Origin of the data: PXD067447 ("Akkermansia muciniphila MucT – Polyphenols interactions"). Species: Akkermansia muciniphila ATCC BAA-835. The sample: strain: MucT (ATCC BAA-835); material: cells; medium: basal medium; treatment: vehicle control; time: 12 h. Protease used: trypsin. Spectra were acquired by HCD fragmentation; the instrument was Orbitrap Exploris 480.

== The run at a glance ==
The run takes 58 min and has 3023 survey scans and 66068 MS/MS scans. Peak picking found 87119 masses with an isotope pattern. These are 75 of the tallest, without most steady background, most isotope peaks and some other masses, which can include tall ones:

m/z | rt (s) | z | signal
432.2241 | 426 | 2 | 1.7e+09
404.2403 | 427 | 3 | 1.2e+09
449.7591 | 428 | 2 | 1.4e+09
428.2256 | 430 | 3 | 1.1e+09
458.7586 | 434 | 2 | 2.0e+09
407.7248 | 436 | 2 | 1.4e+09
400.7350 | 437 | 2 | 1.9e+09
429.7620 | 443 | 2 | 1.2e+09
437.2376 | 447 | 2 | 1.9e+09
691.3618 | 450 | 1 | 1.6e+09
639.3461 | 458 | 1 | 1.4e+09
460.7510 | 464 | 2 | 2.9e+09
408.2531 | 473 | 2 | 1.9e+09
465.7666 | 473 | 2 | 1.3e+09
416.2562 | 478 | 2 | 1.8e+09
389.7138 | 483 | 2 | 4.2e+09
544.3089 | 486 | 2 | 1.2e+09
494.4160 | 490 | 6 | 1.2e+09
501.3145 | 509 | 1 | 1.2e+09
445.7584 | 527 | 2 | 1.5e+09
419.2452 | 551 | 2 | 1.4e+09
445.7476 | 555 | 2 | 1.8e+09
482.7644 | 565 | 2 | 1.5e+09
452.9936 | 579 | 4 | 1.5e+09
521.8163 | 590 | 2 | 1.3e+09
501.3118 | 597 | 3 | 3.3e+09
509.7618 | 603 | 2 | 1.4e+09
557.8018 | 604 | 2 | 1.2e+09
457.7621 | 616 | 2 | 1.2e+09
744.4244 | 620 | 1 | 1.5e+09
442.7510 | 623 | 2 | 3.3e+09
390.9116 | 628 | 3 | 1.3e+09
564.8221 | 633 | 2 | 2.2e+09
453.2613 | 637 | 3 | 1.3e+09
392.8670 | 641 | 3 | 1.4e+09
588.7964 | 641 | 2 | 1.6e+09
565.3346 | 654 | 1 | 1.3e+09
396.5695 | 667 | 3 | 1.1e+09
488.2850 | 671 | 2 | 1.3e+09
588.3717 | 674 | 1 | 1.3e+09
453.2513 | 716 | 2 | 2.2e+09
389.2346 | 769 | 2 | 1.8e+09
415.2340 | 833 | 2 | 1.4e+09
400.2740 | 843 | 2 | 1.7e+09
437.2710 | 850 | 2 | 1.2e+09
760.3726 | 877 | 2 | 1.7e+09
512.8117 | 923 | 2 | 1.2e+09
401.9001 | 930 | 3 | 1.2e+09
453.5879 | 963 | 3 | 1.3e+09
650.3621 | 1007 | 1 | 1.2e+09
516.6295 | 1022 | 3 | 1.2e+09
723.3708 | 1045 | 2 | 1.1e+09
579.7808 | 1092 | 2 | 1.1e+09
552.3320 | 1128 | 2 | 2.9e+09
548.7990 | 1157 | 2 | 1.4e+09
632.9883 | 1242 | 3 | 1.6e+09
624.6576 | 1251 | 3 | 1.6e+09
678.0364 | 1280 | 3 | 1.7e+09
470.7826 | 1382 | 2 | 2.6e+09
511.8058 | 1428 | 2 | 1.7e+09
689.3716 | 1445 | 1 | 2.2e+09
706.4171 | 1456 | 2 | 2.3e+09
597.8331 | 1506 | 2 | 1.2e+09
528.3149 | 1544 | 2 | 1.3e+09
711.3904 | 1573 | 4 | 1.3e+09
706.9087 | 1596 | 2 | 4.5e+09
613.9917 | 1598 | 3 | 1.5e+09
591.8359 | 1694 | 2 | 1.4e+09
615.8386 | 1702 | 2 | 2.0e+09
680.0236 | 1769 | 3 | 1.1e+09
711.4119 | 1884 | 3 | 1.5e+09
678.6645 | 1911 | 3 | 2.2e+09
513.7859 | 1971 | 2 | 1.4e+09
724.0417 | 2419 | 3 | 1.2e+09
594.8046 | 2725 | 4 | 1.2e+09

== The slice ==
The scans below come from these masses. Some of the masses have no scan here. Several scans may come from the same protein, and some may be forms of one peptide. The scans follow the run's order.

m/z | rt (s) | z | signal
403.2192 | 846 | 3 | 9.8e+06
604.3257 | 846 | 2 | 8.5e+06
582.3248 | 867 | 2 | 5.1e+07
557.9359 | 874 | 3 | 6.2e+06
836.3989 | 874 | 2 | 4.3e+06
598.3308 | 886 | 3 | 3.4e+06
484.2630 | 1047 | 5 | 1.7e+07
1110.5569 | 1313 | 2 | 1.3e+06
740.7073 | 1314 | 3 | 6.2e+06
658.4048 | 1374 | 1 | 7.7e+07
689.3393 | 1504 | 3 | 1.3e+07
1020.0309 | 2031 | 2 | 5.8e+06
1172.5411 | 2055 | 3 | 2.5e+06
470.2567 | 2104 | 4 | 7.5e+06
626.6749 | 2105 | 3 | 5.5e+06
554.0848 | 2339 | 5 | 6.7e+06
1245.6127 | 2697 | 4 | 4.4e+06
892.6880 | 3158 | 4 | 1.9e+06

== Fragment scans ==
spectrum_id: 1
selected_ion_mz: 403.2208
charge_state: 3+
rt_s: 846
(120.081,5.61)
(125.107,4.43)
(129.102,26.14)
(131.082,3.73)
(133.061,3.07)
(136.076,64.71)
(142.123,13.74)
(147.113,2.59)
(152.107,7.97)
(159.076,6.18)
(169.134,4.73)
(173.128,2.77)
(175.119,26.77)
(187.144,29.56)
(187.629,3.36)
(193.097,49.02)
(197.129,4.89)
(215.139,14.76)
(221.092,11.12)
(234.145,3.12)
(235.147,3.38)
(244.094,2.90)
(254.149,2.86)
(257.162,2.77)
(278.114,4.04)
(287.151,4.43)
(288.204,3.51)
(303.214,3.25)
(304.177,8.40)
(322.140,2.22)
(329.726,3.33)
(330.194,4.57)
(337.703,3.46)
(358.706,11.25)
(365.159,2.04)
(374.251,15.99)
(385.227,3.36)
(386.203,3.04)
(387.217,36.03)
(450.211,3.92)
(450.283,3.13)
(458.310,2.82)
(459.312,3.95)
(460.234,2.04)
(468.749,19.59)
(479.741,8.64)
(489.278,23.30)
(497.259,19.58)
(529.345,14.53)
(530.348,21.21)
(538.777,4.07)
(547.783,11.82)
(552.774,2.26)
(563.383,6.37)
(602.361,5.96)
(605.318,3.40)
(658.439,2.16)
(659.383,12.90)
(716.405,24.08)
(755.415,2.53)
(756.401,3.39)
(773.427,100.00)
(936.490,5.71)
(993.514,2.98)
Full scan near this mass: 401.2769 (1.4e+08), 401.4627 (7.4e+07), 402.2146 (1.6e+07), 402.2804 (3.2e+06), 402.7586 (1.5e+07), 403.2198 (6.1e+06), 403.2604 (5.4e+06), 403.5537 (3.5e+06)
Peptide candidates:
  LTGYGGGLDAKR (prob. 99%)
Assignments: internal-TG-CO (131.082) | immonium Y (136.076) | internal-TG (159.076) | y1+ (175.119) | a2+ (187.144) | y3++ (187.629) | internal-GY-CO (193.097) | b2-H2O+ (197.129) | b2+ (215.139) | internal-GY (221.092) | b3-H2O+ (254.149) | internal-GYG (278.114) | y2+ (303.214) | internal-TGY (322.140) | y6++ (330.194) | y7++ (358.706) | y3+ (374.251) | y8++ (387.217) | y9-NH3++ (460.234) | y9++ (468.749) | y4+ (489.278) | y10++ (497.259) | y11-H2O++ (538.777) | y11++ (547.783) | y5+ (602.361) | y6+ (659.383) | y7+ (716.405) | y8-H2O+ (755.415) | y8-NH3+ (756.401) | y8+ (773.427) | y9+ (936.490) | y10+ (993.514)

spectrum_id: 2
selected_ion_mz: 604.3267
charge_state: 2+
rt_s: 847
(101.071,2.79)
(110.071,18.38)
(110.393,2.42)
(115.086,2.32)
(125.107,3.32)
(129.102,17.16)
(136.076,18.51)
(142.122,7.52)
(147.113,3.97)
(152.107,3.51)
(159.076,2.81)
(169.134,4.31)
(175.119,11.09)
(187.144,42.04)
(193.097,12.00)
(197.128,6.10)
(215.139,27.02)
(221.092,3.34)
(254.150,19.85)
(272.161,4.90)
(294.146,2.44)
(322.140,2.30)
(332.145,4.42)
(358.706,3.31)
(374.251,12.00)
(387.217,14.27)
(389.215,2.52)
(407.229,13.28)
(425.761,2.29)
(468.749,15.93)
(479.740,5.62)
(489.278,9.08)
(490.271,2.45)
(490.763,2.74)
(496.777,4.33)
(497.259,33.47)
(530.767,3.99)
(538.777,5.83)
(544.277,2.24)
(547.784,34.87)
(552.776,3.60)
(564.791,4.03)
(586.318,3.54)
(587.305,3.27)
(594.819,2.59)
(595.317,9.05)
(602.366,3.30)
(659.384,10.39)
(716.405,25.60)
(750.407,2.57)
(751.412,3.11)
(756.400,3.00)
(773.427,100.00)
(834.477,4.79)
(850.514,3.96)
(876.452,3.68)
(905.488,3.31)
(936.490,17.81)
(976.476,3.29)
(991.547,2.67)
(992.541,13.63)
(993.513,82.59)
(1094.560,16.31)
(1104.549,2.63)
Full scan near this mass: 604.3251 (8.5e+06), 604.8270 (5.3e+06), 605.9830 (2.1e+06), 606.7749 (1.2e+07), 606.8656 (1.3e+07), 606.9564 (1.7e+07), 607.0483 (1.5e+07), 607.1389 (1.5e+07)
Same neutral mass as scan 1, at another charge and at about the same time. Recurring here: scan 1's y7++, y8+, y8++, y9+, y9++, y10+, y10++ and y11++.
Peptide candidates:
  LTGYGGGLDAKR (prob. 99%)
Assignments: immonium Y (136.076) | internal-TG (159.076) | y1+ (175.119) | a2+ (187.144) | internal-GY-CO (193.097) | b2-H2O+ (197.128) | b2+ (215.139) | internal-GY (221.092) | b3-H2O+ (254.150) | b3+ (272.161) | internal-TGY (322.140) | y7++ (358.706) | y3+ (374.251) | y8++ (387.217) | y9++ (468.749) | y4+ (489.278) | y10++ (497.259) | y11-H2O++ (538.777) | y11++ (547.784) | parent-H2O++ (595.317) | y5+ (602.366) | y6+ (659.384) | y7+ (716.405) | y8-NH3+ (756.400) | y8+ (773.427) | y9+ (936.490) | y10+ (993.513) | y11+ (1094.560)

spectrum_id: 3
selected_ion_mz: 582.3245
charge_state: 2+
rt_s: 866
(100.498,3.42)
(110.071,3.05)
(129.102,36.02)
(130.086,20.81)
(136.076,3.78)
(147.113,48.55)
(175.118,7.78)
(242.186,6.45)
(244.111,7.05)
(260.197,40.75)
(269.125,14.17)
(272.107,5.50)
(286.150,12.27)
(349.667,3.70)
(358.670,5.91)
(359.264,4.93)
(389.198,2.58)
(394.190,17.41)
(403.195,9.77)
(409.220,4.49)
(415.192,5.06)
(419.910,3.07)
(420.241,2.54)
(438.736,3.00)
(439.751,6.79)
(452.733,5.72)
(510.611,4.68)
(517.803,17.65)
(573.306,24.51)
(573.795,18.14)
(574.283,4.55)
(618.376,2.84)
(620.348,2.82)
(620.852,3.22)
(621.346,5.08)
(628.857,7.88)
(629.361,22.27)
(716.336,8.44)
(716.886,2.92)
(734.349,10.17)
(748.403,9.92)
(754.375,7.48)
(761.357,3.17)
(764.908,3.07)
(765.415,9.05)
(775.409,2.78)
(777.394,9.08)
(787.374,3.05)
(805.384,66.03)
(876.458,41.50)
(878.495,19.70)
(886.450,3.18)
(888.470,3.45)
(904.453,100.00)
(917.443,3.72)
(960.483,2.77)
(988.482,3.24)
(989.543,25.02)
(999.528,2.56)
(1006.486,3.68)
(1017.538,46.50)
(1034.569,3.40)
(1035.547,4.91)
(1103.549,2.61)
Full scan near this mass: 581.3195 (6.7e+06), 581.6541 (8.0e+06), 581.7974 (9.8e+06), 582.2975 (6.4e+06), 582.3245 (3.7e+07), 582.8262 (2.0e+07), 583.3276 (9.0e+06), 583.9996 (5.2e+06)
Peptide candidates:
  ERPYSTAVLK (prob. 99%)
Assignments: y1-H2O+ (129.102) | y1-NH3+ (130.086) | immonium Y (136.076) | y1+ (147.113) | y2-H2O+ (242.186) | y2+ (260.197) | b2-NH3+ (269.125) | b2+ (286.150) | b6-H2O++ (358.670) | y3+ (359.264) | b7-H2O++ (394.190) | b7++ (403.195) | y8++ (439.751) | b8++ (452.733) | y9++ (517.803) | y6+ (618.376) | b6-H2O+ (716.336) | b6+ (734.349) | a7+ (777.394) | b7-H2O+ (787.374) | b7+ (805.384) | a8+ (876.458) | y8+ (878.495) | b8-H2O+ (886.450) | b8+ (904.453) | a9+ (989.543) | b9-H2O+ (999.528) | b9+ (1017.538)
Likely interfering peptide: REEPLEYAR, charge 2, m/z 581.80; its peaks: y1+ (175.118) | y3+ (409.220) | b3+ (415.192) | y6+ (748.403) | b6+ (754.375) | y8+ (1006.486)

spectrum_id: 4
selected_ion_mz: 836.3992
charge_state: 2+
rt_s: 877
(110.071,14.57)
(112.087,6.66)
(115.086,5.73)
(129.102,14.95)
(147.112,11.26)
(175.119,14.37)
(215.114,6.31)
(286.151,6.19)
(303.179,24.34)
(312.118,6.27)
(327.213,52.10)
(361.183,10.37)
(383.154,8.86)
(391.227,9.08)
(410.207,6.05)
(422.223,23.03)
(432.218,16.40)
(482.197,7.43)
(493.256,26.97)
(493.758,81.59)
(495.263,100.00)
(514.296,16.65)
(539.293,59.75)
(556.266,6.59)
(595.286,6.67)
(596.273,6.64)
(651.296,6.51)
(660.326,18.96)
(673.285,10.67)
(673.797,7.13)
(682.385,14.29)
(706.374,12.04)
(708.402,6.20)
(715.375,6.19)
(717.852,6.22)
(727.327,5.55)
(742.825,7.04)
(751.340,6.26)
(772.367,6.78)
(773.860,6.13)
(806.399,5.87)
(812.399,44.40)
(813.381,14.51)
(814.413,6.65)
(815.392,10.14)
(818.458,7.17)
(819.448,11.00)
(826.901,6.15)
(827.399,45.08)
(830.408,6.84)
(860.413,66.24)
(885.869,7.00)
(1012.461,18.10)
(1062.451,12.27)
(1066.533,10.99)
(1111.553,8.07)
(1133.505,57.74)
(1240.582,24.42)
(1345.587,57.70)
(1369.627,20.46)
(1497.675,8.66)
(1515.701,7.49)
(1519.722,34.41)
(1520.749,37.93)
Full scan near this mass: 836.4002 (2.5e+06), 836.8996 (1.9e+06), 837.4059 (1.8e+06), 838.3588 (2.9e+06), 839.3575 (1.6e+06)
Peptide candidates:
  IGRPDASDAEVEEAGR (prob. 99%)
Assignments: immonium R-NH3 (112.087) | y1+ (175.119) | y2-NH3+ (215.114) | y3-NH3+ (286.151) | y3+ (303.179) | b3+ (327.213) | y4+ (432.218) | b5+ (539.293) | b11++ (556.266) | y6+ (660.326) | y13++ (673.285) | y14-NH3++ (742.825) | y14++ (751.340) | b8+ (812.399) | parent-H2O++ (827.399) | y8+ (860.413) | b10+ (1012.461) | y10+ (1062.451) | b11+ (1111.553) | y11+ (1133.505) | b12+ (1240.582) | y13+ (1345.587) | b13+ (1369.627) | b15+ (1497.675)

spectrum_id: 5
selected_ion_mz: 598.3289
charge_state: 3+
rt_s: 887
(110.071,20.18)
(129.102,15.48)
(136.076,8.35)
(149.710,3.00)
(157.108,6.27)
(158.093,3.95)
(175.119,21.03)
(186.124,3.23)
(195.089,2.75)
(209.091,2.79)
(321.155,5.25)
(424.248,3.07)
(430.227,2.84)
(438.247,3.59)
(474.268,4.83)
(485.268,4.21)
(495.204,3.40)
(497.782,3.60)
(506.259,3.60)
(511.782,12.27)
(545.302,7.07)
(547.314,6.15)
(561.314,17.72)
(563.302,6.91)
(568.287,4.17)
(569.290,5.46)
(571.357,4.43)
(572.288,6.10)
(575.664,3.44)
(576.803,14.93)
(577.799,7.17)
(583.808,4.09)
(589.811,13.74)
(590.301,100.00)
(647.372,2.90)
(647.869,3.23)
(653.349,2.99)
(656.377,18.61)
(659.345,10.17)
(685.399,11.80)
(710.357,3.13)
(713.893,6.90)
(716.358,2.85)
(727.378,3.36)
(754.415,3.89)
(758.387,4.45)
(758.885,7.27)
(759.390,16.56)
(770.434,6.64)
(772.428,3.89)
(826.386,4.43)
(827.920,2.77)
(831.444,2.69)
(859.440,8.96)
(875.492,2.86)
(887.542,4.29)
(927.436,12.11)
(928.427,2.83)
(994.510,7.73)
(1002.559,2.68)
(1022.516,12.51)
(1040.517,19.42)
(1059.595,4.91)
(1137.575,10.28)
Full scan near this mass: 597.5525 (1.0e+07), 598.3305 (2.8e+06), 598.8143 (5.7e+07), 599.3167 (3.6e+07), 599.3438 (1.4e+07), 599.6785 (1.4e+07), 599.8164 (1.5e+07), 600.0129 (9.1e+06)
Peptide candidates:
  LGAVHNKAETLNAGLER (prob. 90%)
Assignments: immonium H (110.071) | y1-H2O+ (157.108) | y1-NH3+ (158.093) | y1+ (175.119) | y4+ (474.268) | y5+ (545.302) | y6+ (659.345) | y7-H2O+ (754.415) | y7+ (772.428) | y16-H2O++ (831.444)

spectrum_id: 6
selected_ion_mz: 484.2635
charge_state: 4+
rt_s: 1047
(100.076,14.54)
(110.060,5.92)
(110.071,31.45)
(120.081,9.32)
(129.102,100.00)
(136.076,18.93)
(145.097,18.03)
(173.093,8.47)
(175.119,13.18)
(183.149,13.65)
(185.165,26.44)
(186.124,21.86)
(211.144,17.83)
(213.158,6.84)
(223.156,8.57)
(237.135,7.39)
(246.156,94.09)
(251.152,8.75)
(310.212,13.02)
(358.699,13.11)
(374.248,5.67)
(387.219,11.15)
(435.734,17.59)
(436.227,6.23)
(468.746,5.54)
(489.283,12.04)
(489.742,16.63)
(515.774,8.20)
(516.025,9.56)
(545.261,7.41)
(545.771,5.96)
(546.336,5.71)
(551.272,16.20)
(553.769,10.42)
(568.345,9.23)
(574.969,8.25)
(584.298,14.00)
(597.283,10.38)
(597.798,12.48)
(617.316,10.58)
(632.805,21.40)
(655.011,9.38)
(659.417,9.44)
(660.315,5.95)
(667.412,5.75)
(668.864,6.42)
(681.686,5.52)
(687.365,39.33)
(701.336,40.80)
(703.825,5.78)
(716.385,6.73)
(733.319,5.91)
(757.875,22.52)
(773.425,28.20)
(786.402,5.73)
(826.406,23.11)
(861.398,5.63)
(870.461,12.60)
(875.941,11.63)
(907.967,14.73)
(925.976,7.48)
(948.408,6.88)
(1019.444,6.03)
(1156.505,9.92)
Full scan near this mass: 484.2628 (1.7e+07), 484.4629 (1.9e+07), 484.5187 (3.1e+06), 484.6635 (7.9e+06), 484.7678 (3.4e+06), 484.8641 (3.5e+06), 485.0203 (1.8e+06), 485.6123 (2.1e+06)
Compared with scan 1, the neutral mass is about 726.38 Da heavier. Recurring here: scan 1's y1+, y3+, y4+, y7++, y8+, y8++ and y9++.
Peptide candidates:
  VIGSNQKLTGYGGGLDAKR (prob. 90%)
Assignments: immonium Y (136.076) | y1+ (175.119) | a2+ (185.165) | b2+ (213.158) | y7++ (358.699) | y3+ (374.248) | y8++ (387.219) | y9++ (468.746) | y4+ (489.283) | y8+ (773.425)

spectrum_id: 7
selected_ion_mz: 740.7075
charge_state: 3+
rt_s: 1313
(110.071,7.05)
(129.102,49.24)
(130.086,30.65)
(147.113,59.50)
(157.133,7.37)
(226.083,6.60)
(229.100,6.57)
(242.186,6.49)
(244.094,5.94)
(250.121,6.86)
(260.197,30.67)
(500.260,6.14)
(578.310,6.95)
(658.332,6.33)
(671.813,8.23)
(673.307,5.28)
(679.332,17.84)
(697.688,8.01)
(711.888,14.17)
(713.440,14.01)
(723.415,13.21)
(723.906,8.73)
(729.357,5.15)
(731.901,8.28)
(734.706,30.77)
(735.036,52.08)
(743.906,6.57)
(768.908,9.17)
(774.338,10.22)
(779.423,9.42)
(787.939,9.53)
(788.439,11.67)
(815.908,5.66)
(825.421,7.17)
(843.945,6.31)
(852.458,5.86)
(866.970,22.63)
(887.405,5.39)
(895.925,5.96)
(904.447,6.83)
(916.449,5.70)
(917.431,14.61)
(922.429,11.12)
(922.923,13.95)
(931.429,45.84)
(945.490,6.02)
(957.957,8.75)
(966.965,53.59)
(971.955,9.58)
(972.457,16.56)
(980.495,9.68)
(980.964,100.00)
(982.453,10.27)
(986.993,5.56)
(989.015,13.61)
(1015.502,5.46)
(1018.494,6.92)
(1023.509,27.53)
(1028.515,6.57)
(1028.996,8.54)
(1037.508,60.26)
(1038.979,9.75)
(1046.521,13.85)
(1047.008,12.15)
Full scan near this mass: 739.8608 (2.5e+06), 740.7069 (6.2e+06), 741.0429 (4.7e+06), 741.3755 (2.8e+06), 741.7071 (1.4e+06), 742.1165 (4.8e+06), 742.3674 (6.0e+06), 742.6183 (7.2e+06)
Compared with scan 3, this peptide measures about 1056.47 Da heavier. Recurring here: that scan's y1+ and y2+. Shifted by that mass, divided by the ion's charge: that scan's b7++ to 931.429 (b16++ here), b8++ to 980.964 (b17++ here).
Peptide candidates:
  ENSWEAPSRERPYSTAVLK (prob. 99%)
Assignments: y1-H2O+ (129.102) | y1-NH3+ (130.086) | y1+ (147.113) | b2-H2O+ (226.083) | y2-H2O+ (242.186) | b2+ (244.094) | y2+ (260.197) | b11++ (671.813) | parent-H2O+++ (734.706) | parent-NH3+++ (735.036) | y13-NH3++ (743.906) | y14-NH3++ (779.423) | y14++ (787.939) | y14++ iso1 (788.439) | y15-NH3++ (843.945) | y15++ (852.458) | b15-NH3++ (887.405) | b16-H2O++ (922.429) | b16-NH3++ (922.923) | b16++ (931.429) | y16++ (945.490) | b17-H2O++ (971.955) | b17-NH3++ (972.457) | y17-NH3++ (980.495) | b17++ (980.964) | y17++ (989.015) | b18-H2O++ (1028.515) | b18-NH3++ (1028.996) | b18++ (1037.508)

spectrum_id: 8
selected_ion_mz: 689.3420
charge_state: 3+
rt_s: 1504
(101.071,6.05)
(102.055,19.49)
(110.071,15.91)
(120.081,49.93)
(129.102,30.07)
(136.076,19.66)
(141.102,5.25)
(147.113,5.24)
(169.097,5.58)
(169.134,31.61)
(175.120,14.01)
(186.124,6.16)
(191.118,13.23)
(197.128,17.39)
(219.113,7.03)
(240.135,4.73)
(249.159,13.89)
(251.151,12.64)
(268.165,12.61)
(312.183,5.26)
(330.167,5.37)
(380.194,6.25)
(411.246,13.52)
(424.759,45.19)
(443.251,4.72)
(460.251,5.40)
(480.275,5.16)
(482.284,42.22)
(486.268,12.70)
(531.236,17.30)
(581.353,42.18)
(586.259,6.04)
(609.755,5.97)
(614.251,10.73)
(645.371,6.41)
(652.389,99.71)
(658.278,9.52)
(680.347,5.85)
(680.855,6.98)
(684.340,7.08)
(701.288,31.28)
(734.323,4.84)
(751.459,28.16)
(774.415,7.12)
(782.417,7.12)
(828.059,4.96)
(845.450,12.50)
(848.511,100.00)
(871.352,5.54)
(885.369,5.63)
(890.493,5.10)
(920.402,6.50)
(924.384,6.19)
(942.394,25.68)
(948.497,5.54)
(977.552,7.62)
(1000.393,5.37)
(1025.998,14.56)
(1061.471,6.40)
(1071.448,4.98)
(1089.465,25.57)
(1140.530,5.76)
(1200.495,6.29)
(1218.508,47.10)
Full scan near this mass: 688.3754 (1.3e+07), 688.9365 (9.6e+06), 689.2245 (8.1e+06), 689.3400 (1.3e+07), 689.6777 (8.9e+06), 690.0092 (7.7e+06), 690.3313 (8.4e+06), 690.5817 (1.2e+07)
Peptide candidates:
  AFEEHSPSGFEPVAVAVHR (prob. 99%)
Assignments: immonium E (102.055) | immonium H (110.071) | immonium F (120.081) | internal-PV-CO (169.134) | y1+ (175.120) | a2+ (191.118) | internal-PV (197.128) | b2+ (219.113) | internal-PVA (268.165) | y3+ (411.246) | y8++ (424.759) | y9-H2O++ (480.275) | y4+ (482.284) | y5+ (581.353) | a5+ (586.259) | b11++ (609.755) | b5+ (614.251) | y6+ (652.389) | b12++ (658.278) | b6+ (701.288) | b14-H2O++ (734.323) | y7+ (751.459) | y8+ (848.511) | b8+ (885.369) | b9-H2O+ (924.384) | b9+ (942.394) | y9+ (977.552) | a10+ (1061.471) | b10-H2O+ (1071.448) | b10+ (1089.465) | b11-H2O+ (1200.495) | b11+ (1218.508)

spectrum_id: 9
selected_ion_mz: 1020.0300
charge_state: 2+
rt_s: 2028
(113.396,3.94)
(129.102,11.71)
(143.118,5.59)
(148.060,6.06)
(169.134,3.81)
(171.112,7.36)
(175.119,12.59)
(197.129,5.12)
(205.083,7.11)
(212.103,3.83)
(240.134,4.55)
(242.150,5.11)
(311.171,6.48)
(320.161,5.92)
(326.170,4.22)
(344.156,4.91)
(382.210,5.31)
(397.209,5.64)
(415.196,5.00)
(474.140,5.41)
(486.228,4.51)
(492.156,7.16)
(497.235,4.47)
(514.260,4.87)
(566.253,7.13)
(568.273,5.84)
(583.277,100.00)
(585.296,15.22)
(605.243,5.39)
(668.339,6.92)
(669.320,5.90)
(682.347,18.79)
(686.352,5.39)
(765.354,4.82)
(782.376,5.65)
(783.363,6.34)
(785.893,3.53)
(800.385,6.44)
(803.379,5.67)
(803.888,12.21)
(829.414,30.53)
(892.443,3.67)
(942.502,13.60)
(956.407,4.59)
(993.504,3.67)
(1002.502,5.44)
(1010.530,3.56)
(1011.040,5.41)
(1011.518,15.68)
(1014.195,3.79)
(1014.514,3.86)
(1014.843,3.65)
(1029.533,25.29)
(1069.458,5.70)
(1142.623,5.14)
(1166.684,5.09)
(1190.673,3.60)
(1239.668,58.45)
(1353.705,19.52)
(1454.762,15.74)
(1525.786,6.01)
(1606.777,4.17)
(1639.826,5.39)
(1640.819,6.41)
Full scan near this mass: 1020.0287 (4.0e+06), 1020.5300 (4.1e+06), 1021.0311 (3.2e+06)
Peptide candidates:
  AVASANATNPISIFVPC(+71.04)HR (prob. 70%)
Assignments: a2+ (143.118) | internal-VP-CO (169.134) | b2+ (171.112) | y1+ (175.119) | internal-VP (197.129) | internal-NP (212.103) | b3+ (242.150) | b4-H2O+ (311.171) | internal-ASAN (344.156) | b5-H2O+ (382.210) | y3+ (486.228) | b6-NH3+ (497.235) | b6+ (514.260) | y4-NH3+ (566.253) | b7-NH3+ (568.273) | y4+ (583.277) | b7+ (585.296) | b8-H2O+ (668.339) | b8-NH3+ (669.320) | y5+ (682.347) | b8+ (686.352) | b9-H2O+ (782.376) | b9-NH3+ (783.363) | b9+ (800.385) | y6+ (829.414) | y7+ (942.502) | b11-NH3+ (993.504) | b11+ (1010.530) | parent-H2O++ (1011.040) | parent-NH3++ (1011.518) | y8+ (1029.533) | y9+ (1142.623) | y10+ (1239.668) | y11+ (1353.705) | y12+ (1454.762) | y13+ (1525.786) | y14+ (1639.826) | y14+ iso1 (1640.819)

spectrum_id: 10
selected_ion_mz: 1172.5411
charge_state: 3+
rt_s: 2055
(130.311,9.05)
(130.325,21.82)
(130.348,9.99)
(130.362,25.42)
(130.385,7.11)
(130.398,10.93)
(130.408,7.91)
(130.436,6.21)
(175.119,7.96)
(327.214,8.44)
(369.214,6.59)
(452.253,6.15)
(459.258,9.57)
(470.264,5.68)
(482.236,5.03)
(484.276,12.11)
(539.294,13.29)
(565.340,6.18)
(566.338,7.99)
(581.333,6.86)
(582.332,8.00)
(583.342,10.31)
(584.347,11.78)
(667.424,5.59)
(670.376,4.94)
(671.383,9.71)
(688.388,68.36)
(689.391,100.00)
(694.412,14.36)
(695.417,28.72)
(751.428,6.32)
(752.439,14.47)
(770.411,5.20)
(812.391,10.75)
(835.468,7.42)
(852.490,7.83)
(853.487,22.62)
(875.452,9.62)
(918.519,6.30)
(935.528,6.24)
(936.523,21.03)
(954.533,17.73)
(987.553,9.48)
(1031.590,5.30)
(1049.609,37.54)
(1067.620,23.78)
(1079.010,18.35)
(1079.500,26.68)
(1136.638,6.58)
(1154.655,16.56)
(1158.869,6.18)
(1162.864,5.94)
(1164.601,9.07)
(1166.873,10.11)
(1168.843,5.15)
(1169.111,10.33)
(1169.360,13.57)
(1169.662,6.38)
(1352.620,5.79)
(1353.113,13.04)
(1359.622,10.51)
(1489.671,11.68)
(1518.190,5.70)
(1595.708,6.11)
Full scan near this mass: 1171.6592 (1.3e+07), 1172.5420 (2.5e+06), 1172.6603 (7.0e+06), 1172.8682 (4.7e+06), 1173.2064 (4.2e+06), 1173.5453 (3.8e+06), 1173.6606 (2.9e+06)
Compared with scan 4, the neutral mass is about 1843.82 Da heavier. The peaks in common include scan 4's b3+, b5+, b8+ and y1+.
Peptide candidates:
  IGRPDASDAEVEEAGRMSAVDSFINETGEGYSR (prob. 60%)
Assignments: y1+ (175.119) | b3+ (327.214) | y4+ (482.236) | b5+ (539.294) | b8+ (812.391) | b21++ (1079.010) | parent-NH3+++ (1166.873) | y25++ (1352.620) | y25++ iso1 (1353.113) | y12+ (1359.622)

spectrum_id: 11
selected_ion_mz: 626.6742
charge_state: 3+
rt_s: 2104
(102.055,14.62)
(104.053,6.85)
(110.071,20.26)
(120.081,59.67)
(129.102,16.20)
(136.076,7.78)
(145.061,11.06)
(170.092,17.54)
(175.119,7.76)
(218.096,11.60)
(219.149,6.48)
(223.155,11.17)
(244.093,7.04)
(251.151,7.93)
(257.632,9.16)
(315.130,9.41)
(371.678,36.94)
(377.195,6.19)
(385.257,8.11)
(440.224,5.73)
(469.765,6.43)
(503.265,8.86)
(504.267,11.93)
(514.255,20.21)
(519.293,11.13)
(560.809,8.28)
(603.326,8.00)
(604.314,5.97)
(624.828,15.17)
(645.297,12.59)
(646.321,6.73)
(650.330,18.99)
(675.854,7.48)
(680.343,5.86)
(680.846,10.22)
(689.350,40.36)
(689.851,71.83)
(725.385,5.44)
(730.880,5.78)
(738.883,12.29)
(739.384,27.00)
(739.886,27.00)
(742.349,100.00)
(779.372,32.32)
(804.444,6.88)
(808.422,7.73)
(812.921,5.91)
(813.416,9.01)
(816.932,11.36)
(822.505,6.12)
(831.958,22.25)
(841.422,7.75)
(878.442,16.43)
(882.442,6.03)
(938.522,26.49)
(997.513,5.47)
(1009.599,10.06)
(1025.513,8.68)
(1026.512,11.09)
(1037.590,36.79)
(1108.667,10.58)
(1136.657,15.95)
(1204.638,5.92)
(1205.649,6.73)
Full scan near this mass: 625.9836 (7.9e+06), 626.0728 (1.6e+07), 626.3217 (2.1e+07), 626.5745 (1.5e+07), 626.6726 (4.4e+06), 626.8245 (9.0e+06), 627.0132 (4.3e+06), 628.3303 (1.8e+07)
Peptide candidates:
  SGAPWRLLGVVPMHAMR (prob. 99%)
Assignments: immonium M (104.053) | immonium H (110.071) | b2+ (145.061) | y1+ (175.119) | y4++ (257.632) | y6++ (371.678) | y3+ (377.195) | b9++ (469.765) | y4+ (514.255) | b10++ (519.293) | y5+ (645.297) | y6+ (742.349) | y14++ (831.958) | y7+ (841.422) | b9+ (938.522) | y9+ (997.513) | a10+ (1009.599) | b10+ (1037.590) | a11+ (1108.667) | b11+ (1136.657)
Likely interfering peptide: HIYRHTPTLEEVFVEMTRKD, charge 4, m/z 626.07; its peaks: b2+ (251.151) | y5+ (650.330) | y6+ (779.372) | b6+ (808.422) | y7+ (878.442) | y8+ (1025.513)

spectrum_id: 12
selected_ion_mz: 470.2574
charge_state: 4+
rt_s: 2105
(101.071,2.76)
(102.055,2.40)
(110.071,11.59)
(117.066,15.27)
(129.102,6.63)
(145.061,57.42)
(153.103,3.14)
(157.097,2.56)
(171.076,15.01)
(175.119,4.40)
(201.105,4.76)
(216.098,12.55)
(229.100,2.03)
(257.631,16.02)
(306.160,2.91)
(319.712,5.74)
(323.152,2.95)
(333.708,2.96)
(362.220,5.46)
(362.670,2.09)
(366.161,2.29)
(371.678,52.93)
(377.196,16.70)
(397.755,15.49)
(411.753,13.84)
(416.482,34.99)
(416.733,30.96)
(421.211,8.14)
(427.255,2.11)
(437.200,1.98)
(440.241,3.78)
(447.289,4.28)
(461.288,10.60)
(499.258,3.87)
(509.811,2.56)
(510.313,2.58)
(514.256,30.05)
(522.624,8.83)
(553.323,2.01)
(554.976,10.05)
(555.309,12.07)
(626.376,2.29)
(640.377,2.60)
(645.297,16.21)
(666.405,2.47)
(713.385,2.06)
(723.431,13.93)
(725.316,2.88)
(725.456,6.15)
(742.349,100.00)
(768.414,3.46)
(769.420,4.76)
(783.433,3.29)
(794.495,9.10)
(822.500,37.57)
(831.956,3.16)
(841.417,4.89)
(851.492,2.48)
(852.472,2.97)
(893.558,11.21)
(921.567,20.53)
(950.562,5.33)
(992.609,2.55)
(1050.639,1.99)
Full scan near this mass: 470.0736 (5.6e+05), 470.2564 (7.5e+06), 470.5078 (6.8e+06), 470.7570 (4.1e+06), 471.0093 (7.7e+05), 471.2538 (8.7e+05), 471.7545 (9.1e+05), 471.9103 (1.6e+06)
Same neutral mass as scan 11, in a different charge state and at about the same time. Shared peaks include scan 11's y3+, y4+, y4++, y5+, y6+, y6++, y7+ and y14++.
Peptide candidates:
  SGAPWRLLGVVPMHAMR (prob. 99%)
Assignments: immonium H (110.071) | a2+ (117.066) | internal-GV-CO (129.102) | b2+ (145.061) | internal-GV (157.097) | y1+ (175.119) | internal-PM-CO (201.105) | b3+ (216.098) | internal-PM (229.100) | y4++ (257.631) | y2+ (306.160) | y5++ (323.152) | internal-PMH (366.161) | y6++ (371.678) | y3+ (377.196) | y14++++ (416.482) | y14++++ iso1 (416.733) | y7++ (421.211) | internal-PMHA (437.200) | internal-PWR (440.241) | y9++ (499.258) | y4+ (514.256) | y13+++ (522.624) | internal-PWRL (553.323) | y14+++ (554.976) | y14+++ iso1 (555.309) | y5+ (645.297) | internal-PWRLL (666.405) | internal-PWRLLG (723.431) | y6-NH3+ (725.316) | y6+ (742.349) | b7+ (768.414) | y13++ (783.433) | y14++ (831.956) | y7+ (841.417)

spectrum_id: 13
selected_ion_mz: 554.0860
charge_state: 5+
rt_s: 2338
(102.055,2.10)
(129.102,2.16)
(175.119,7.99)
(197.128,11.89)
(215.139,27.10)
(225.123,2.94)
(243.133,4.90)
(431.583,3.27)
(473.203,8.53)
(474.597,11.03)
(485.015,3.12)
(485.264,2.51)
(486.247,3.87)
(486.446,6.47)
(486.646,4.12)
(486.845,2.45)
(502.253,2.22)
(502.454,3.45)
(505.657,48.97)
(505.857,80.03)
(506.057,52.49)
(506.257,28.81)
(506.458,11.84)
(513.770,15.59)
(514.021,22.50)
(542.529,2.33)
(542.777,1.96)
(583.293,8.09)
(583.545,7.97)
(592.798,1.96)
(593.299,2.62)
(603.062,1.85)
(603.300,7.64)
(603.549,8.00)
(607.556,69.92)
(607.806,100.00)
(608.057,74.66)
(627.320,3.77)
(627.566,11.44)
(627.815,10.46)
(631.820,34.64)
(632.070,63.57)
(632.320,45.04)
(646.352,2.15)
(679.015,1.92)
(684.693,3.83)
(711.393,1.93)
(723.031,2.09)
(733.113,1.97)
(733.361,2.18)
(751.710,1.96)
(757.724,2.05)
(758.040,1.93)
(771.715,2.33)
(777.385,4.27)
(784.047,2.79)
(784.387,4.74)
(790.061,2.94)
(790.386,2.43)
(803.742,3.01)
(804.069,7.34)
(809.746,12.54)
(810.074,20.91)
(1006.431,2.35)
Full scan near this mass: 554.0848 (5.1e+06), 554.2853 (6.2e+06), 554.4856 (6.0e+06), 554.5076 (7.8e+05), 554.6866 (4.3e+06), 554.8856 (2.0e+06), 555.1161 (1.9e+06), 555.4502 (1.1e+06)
Peptide candidates: not identified

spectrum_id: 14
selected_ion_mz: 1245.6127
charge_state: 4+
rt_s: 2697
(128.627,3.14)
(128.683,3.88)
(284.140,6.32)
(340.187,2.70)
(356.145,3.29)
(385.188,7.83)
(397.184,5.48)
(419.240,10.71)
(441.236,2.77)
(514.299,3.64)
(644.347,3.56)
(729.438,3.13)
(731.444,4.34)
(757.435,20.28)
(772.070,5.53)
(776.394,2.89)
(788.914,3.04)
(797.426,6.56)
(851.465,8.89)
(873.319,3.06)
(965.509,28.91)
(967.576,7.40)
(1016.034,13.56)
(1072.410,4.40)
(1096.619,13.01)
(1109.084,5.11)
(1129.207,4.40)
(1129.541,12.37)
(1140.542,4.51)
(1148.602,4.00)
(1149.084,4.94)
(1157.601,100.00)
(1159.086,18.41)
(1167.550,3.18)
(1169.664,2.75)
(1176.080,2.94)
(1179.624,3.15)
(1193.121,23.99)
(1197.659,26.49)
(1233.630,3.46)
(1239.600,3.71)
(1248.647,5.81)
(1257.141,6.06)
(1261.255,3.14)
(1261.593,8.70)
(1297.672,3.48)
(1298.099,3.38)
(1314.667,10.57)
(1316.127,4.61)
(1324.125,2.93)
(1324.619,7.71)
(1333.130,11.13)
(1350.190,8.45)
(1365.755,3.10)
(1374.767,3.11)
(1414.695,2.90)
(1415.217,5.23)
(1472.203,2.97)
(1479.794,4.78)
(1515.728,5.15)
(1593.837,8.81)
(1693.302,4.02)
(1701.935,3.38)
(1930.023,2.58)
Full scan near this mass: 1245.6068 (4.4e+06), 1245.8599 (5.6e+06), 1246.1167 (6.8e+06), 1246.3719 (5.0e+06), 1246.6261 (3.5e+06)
Peptide candidates:
  VYRPQLPIETPANNPEESDEADQAPWTPMPLEIAFQGDRESVLK as its M+1 isotope (prob. 90%)
Assignments: internal-PW (284.140) | internal-PIE (340.187) | internal-PEE (356.145) | internal-PWT (385.188) | internal-PANN (397.184) | b3+ (419.240) | internal-PIET (441.236) | b5+ (644.347) | a6+ (729.438) | y6+ (731.444) | b6+ (757.435) | y20+++ (772.070) | b14-NH3++ (788.914) | b14++ (797.426) | y15++ (851.465) | y17++ (965.509) | b8+ (967.576) | y18++ (1016.034) | b9+ (1096.619) | y19++ (1109.084) | y30+++ (1129.207) | y30+++ iso1 (1129.541) | b20++ (1140.542) | y20-H2O++ (1148.602) | y20-NH3++ (1149.084) | y20++ (1157.601) | b21-NH3++ (1167.550) | a10+ (1169.664) | b21++ (1176.080) | y21++ (1193.121) | b10+ (1197.659) | y22-NH3++ (1248.647) | y22++ (1257.141) | y34+++ (1261.255) | y34+++ iso1 (1261.593) | y23++ (1314.667) | b24-H2O++ (1324.125) | b24-NH3++ (1324.619) | b24++ (1333.130) | y24++ (1350.190) | b12+ (1365.755) | y25++ (1414.695) | y26++ (1472.203) | b13+ (1479.794) | y27++ (1515.728) | b14+ (1593.837) | y30++ (1693.302) | y15+ (1701.935) | y17+ (1930.023)

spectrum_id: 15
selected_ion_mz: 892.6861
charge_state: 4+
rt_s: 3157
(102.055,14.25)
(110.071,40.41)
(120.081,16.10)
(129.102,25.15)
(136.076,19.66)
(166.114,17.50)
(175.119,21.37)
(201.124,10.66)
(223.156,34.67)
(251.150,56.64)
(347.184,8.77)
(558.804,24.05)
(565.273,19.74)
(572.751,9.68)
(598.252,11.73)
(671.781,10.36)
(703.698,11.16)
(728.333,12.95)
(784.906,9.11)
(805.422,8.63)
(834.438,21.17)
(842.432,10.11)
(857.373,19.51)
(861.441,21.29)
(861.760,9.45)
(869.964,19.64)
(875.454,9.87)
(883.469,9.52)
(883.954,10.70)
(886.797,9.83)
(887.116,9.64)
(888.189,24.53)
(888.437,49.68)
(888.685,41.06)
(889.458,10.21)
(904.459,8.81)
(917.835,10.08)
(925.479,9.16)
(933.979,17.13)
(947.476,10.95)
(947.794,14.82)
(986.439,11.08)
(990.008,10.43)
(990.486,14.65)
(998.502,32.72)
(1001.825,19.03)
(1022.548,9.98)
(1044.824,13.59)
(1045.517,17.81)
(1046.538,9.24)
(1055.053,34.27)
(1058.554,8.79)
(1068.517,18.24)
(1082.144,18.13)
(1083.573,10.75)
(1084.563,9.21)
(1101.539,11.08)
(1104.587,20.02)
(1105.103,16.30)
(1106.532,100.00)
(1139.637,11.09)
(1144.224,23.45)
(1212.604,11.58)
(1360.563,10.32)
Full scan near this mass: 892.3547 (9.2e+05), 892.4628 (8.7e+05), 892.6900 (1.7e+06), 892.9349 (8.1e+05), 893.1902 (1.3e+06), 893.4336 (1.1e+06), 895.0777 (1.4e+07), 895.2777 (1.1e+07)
Peptide candidates:
  HLNAEYEEGTSEVIEQAVSQLREYFQGERR (prob. 99%)
Assignments: immonium E (102.055) | immonium H (110.071) | immonium F (120.081) | immonium Y (136.076) | y2++ (166.114) | y1+ (175.119) | a2+ (223.156) | b2+ (251.150) | b3-H2O+ (347.184) | b5+ (565.273) | b10++ (572.751) | b12-H2O++ (671.781) | y17+++ (703.698) | b6+ (728.333) | y12++ (784.906) | y13++ (834.438) | y21+++ (842.432) | b7+ (857.373) | y22+++ (861.441) | y14++ (869.964) | parent-H2O++++ (888.189) | parent-NH3++++ (888.437) | parent-NH3++++ iso1 (888.685) | y23+++ (904.459) | y15-NH3++ (925.479) | y15++ (933.979) | y24+++ (947.476) | b8+ (986.439) | y16-NH3++ (990.008) | y16++ (998.502) | y25+++ (1001.825) | y26+++ (1044.824) | y17-NH3++ (1046.538) | y17++ (1055.053) | y27+++ (1068.517) | y18++ (1104.587) | y28+++ (1106.532) | y29+++ (1144.224) | y20++ (1212.604) | b12+ (1360.563)

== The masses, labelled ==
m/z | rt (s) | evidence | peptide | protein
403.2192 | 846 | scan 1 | LTGYGGGLDAKR | Methylated-DNA--protein-cysteine methyltransferase (B2ULK1)
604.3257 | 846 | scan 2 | LTGYGGGLDAKR | Methylated-DNA--protein-cysteine methyltransferase (B2ULK1)
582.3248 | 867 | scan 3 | ERPYSTAVLK | Cytochrome B561 (B2UPR1)
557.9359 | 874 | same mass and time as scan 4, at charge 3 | IGRPDASDAEVEEAGR | ABC transporter related (B2ULV7)
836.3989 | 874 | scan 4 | IGRPDASDAEVEEAGR | ABC transporter related (B2ULV7)
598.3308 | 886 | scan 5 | LGAVHNKAETLNAGLER | ABC transporter related (B2ULV7)
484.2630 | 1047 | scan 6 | VIGSNQKLTGYGGGLDAKR | Methylated-DNA--protein-cysteine methyltransferase (B2ULK1)
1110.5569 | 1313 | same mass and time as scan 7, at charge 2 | ENSWEAPSRERPYSTAVLK | Cytochrome B561 (B2UPR1)
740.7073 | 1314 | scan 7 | ENSWEAPSRERPYSTAVLK | Cytochrome B561 (B2UPR1)
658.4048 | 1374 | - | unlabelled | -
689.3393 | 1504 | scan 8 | AFEEHSPSGFEPVAVAVHR | Cytochrome B561 (B2UPR1)
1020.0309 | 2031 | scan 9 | AVASANATNPISIFVPC(+71.04)HR (uncertain) | Methylated-DNA--protein-cysteine methyltransferase (B2ULK1), if the peptide is right
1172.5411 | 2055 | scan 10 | IGRPDASDAEVEEAGRMSAVDSFINETGEGYSR (uncertain) | ABC transporter related (B2ULV7), if the peptide is right
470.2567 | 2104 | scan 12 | SGAPWRLLGVVPMHAMR | Cytochrome B561 (B2UPR1)
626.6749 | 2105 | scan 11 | SGAPWRLLGVVPMHAMR | Cytochrome B561 (B2UPR1)
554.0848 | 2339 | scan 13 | unlabelled | -
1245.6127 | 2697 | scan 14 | VYRPQLPIETPANNPEESDEADQAPWTPMPLEIAFQGDRESVLK as its M+1 isotope | -
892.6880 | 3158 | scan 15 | HLNAEYEEGTSEVIEQAVSQLREYFQGERR | Methylated-DNA--protein-cysteine methyltransferase (B2ULK1)

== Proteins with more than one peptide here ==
- Scans 1, 2, 6 and 15: 3 peptides of Methylated-DNA--protein-cysteine methyltransferase (Amuc_1567, B2ULK1). These scans cover residues 46-75 and 141-159 of its 175 residues. Scan 9 may belong here too.
- Scans 3, 7, 8, 11 and 12: 4 peptides of Cytochrome B561 (Amuc_2130, B2UPR1). These scans cover residues 66-84 and 121-156 of its 390 residues.
- Scans 4 and 5: 2 peptides of ABC transporter related (Amuc_0157, B2ULV7). These scans cover residues 326-342 and 465-480 of its 616 residues. Scan 10 may belong here too.